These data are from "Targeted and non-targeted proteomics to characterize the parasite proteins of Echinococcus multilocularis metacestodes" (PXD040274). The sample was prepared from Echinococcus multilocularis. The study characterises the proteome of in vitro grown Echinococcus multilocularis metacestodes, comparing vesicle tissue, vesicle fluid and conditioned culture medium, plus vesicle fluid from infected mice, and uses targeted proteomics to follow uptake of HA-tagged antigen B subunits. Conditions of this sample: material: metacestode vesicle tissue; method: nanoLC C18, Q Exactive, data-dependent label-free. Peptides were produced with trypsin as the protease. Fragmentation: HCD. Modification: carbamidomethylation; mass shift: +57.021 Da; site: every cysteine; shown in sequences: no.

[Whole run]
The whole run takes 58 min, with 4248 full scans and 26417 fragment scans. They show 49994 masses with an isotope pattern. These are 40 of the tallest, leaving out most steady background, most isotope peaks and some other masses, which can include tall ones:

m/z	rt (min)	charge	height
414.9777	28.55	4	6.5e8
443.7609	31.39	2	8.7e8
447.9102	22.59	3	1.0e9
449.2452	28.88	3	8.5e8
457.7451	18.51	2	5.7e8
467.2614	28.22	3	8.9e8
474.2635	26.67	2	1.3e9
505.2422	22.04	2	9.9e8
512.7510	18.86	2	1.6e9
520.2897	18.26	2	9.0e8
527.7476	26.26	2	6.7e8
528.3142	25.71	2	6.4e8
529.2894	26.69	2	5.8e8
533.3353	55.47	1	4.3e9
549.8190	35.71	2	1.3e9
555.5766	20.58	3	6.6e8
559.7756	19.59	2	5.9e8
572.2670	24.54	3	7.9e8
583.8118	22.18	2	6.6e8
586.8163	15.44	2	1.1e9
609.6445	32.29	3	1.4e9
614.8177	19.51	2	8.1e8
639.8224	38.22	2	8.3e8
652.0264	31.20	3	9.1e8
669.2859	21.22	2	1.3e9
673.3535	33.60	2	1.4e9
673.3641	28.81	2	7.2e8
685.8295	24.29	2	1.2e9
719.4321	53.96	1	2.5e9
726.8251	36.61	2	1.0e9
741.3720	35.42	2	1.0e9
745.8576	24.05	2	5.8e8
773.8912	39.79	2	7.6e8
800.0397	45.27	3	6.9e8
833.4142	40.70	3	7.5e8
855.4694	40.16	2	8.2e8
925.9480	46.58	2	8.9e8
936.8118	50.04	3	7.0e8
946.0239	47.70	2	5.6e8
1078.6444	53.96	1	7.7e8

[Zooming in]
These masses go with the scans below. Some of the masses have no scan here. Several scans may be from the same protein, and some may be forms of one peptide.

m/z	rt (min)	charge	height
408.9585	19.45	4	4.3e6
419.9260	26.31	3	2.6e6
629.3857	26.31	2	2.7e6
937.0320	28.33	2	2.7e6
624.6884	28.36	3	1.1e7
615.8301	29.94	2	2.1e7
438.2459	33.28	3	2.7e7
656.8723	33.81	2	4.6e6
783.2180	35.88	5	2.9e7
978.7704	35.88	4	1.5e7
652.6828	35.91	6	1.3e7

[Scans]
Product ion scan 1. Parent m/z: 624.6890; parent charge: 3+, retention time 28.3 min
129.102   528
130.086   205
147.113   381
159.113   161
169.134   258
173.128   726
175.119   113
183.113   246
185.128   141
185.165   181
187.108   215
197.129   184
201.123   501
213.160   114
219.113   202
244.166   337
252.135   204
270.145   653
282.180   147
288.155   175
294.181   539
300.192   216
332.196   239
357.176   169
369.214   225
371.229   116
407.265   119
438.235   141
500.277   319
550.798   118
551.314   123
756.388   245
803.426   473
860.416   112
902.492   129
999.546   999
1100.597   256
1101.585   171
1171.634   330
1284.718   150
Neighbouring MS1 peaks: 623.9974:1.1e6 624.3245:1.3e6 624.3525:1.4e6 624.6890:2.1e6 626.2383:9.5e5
Shortlist:
- ISSISVIATPVSTENKPK at M+1 | 99%
From: glutamine--tRNA ligase (EmuJ_000248300, A0A087W1R7)
Annotated peaks:
  129.102 y1-H2O
  130.086 y1-NH3
  147.113 y1
  159.113 SV-CO internal
  169.134 PV-CO internal
  173.128 a2
  183.113 b2-H2O
  185.128 IA internal
  185.165 VI-CO internal
  187.108 SV internal
  197.129 PV internal
  201.123 b2
  213.160 VI internal
  244.166 y2
  270.145 b3-H2O
  282.180 ISV-H2O internal
  288.155 b3
  300.192 ISV internal
  369.214 ATPV internal
  371.229 SVIA internal
  500.277 y9++
  550.798 y10++
  803.426 y7
  902.492 y8
  999.546 y9
  1100.597 y10
  1171.634 y11
  1284.718 y12

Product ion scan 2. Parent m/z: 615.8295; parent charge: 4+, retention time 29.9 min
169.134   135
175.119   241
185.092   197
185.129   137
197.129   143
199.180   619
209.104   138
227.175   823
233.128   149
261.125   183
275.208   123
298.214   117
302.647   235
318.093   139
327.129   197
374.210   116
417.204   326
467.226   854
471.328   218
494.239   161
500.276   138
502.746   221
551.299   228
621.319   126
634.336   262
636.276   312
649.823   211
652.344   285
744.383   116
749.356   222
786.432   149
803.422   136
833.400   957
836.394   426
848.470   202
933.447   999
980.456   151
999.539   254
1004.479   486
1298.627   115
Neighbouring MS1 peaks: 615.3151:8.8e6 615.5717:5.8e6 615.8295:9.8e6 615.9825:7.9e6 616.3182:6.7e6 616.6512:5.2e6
Shortlist:
- DDNDKISSISVIATPVSTENKPK at M+2 | 35%
From: glutamine--tRNA ligase (EmuJ_000248300, A0A087W1R7), if the peptide is right
Annotated peaks:
  500.276 y9++
  634.336 y12-NH3++
  803.422 y7
  999.539 y9

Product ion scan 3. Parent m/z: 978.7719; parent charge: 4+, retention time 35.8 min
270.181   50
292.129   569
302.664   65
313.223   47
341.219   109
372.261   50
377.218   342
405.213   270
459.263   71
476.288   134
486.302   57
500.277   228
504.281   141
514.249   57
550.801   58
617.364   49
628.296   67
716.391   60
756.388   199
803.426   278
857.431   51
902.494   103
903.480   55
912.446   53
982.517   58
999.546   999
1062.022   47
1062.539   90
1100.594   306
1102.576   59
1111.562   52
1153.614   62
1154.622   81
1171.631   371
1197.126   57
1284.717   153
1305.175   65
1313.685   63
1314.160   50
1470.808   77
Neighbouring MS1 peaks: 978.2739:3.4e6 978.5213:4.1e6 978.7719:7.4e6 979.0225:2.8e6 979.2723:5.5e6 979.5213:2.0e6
Shortlist:
- YAGLVLSVNEIHRDDNDKISSISVIATPVSTENKPK at M+2 | 85%
From: glutamine--tRNA ligase (EmuJ_000248300, A0A087W1R7)
Annotated peaks:
  270.181 GLV internal
  292.129 b3
  341.219 AGLV internal
  372.261 y3
  377.218 a4
  405.213 b4
  476.288 a5
  486.302 y4
  500.277 y9++
  504.281 b5
  514.249 PVSTE internal
  550.801 y10++
  617.364 b6
  628.296 PVSTEN internal
  716.391 y6
  803.426 y7
  902.494 y8
  982.517 y9-NH3
  999.546 y9
  1100.594 y10
  1111.562 b20-H2O++
  1153.614 y11-H2O
  1154.622 y11-H2O M+1
  1171.631 y11
  1284.717 y12
  1313.685 b24++
  1470.808 y14

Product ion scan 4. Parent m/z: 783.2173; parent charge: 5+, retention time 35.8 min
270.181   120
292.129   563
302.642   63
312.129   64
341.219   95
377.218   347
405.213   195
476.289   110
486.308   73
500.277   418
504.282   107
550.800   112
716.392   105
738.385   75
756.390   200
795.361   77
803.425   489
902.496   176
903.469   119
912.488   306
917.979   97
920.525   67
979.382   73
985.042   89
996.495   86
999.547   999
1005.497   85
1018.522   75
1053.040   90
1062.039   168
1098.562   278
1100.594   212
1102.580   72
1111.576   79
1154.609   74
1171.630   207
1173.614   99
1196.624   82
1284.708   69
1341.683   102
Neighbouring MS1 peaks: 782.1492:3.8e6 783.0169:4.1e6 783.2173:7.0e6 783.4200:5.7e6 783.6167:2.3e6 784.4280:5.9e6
Shortlist:
- YAGLVLSVNEIHRDDNDKISSISVIATPVSTENKPK at M+2 | 75%
- YAGLVLSVNEIHRDDN[+0.9840]DKISSISVIATPVSTENKPK at M+1 | 5%
- YAGLVLSVN[+0.9840]EIHRDDNDKISSISVIATPVSTENKPK at M+1 | 5%
The extra dalton could be deamidation or an isotope peak.
From: glutamine--tRNA ligase (EmuJ_000248300, A0A087W1R7)
Annotated peaks (first sequence):
  270.181 GLV internal
  292.129 b3
  341.219 AGLV internal
  377.218 a4
  405.213 b4
  476.289 a5
  486.308 y4
  500.277 y9++
  504.282 b5
  550.800 y10++
  716.392 y6
  803.425 y7
  902.496 y8
  999.547 y9
  1098.562 y30+++
  1100.594 y10
  1154.609 y11-NH3
  1171.630 y11
  1284.708 y12

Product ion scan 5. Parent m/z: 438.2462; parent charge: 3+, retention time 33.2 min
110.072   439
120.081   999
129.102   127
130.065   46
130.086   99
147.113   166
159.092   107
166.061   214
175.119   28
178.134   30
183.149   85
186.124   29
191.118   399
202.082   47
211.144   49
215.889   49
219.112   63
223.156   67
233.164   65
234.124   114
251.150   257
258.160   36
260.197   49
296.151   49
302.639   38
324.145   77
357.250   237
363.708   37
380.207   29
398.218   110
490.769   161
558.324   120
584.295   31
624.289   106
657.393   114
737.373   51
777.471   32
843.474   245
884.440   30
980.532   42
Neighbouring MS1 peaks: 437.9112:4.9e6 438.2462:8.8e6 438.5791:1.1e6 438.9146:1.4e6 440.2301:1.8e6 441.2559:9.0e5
Shortlist:
- AFIHWVSNPLK at M+1 | 99%
From: glutamine--tRNA ligase (EmuJ_000248300, A0A087W1R7)
Annotated peaks:
  110.072 Imm-H
  120.081 Imm-F
  129.102 y1-H2O
  130.086 y1-NH3
  147.113 y1
  159.092 Imm-W
  183.149 PL-CO internal
  191.118 a2
  202.082 SN internal
  211.144 PL internal
  219.112 b2
  223.156 IH-CO internal
  251.150 IH internal
  260.197 y2
  296.151 HW-CO internal
  324.145 HW internal
  357.250 y3
  398.218 FIH internal
  490.769 y8++
  558.324 y5
  584.295 FIHW internal
  657.393 y6
  843.474 y7
  980.532 y8

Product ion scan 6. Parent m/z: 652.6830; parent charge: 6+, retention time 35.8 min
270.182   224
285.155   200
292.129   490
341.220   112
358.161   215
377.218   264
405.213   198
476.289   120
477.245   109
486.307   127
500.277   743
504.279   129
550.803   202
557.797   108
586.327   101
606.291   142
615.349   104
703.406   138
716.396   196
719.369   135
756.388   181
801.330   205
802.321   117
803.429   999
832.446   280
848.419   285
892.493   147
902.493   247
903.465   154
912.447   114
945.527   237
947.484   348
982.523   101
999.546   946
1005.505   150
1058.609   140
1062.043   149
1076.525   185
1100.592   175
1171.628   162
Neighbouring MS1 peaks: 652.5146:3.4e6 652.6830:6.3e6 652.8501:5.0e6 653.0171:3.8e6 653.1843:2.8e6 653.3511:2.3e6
Shortlist:
- YAGLVLSVNEIHRDDNDKISSISVIATPVSTENKPK at M+1 | 85%
From: glutamine--tRNA ligase (EmuJ_000248300, A0A087W1R7)
Annotated peaks:
  270.182 GLV internal
  292.129 b3
  341.220 AGLV internal
  377.218 a4
  405.213 b4
  476.289 a5
  486.307 y4
  500.277 y9++
  504.279 b5
  550.803 y10++
  586.327 y11++
  615.349 y5
  716.396 y6
  803.429 y7
  902.493 y8
  982.523 y9-NH3
  999.546 y9
  1100.592 y10
  1171.628 y11

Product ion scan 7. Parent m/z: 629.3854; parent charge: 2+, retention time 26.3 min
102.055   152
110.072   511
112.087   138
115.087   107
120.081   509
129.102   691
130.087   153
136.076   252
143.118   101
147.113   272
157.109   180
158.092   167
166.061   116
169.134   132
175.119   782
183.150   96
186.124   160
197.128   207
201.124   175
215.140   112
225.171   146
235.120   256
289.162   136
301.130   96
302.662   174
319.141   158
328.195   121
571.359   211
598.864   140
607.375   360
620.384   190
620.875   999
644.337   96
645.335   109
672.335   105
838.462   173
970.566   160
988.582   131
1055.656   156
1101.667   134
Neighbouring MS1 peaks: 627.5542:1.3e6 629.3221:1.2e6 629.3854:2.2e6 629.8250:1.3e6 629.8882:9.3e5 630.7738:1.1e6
Shortlist:
- RLTLTQTVGIR | 90%
From: glutamine--tRNA ligase (EmuJ_000248300, A0A087W1R7)
Annotated peaks:
  112.087 Imm-R-NH3
  157.109 y1-H2O
  158.092 y1-NH3
  175.119 y1
  328.195 y3-NH3
  620.384 prec-H2O++
  620.875 prec-NH3++
  970.566 b9
  988.582 y9
  1101.667 y10

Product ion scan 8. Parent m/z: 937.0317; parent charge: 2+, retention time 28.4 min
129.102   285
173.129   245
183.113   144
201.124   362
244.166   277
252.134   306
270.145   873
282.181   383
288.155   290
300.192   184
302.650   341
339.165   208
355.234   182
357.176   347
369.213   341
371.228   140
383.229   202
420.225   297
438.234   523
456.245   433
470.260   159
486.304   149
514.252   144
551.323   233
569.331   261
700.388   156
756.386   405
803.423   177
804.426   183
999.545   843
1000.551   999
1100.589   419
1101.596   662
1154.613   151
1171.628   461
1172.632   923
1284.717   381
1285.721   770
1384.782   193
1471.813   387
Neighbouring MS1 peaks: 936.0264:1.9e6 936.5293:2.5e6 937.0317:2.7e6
Shortlist:
- ISSISVIATPVSTENKPK at M+2 | 99%
From: glutamine--tRNA ligase (EmuJ_000248300, A0A087W1R7)
Annotated peaks:
  129.102 y1-H2O
  173.129 a2
  183.113 b2-H2O
  201.124 b2
  244.166 y2
  270.145 b3-H2O
  282.181 ISV-H2O internal
  288.155 b3
  300.192 ISV internal
  355.234 y3-NH3
  369.213 ATPV internal
  371.228 SVIA internal
  383.229 b4-H2O
  470.260 b5-H2O
  486.304 y4
  514.252 PVSTE internal
  569.331 b6-H2O
  803.423 y7
  804.426 y7 M+1
  999.545 y9
  1000.551 y9 M+1
  1100.589 y10
  1101.596 y10 M+1
  1154.613 y11-NH3
  1171.628 y11
  1172.632 y11 M+1
  1284.717 y12
  1285.721 y12 M+1

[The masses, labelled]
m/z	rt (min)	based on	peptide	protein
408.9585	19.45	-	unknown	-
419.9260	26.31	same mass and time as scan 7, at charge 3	RLTLTQTVGIR	glutamine--tRNA ligase (A0A087W1R7)
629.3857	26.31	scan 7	RLTLTQTVGIR	glutamine--tRNA ligase (A0A087W1R7)
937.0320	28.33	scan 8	ISSISVIATPVSTENKPK at M+2	glutamine--tRNA ligase (A0A087W1R7)
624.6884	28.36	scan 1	ISSISVIATPVSTENKPK at M+1	glutamine--tRNA ligase (A0A087W1R7)
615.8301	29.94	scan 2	DDNDKISSISVIATPVSTENKPK at M+2 (only a guess)	glutamine--tRNA ligase (A0A087W1R7), if the peptide is right
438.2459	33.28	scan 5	AFIHWVSNPLK at M+1	glutamine--tRNA ligase (A0A087W1R7)
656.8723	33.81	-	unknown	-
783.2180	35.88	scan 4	YAGLVLSVNEIHRDDNDKISSISVIATPVSTENKPK at M+2 (uncertain)	glutamine--tRNA ligase (A0A087W1R7)
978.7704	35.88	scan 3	YAGLVLSVNEIHRDDNDKISSISVIATPVSTENKPK at M+2	glutamine--tRNA ligase (A0A087W1R7)
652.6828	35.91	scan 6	YAGLVLSVNEIHRDDNDKISSISVIATPVSTENKPK at M+1	glutamine--tRNA ligase (A0A087W1R7)

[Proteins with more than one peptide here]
- Scans 1, 3, 4, 5, 6, 7 and 8: 4 peptides of glutamine--tRNA ligase (EmuJ_000248300, A0A087W1R7). These scans cover residues 417-474 of its 601 residues. Scan 2 may belong here too.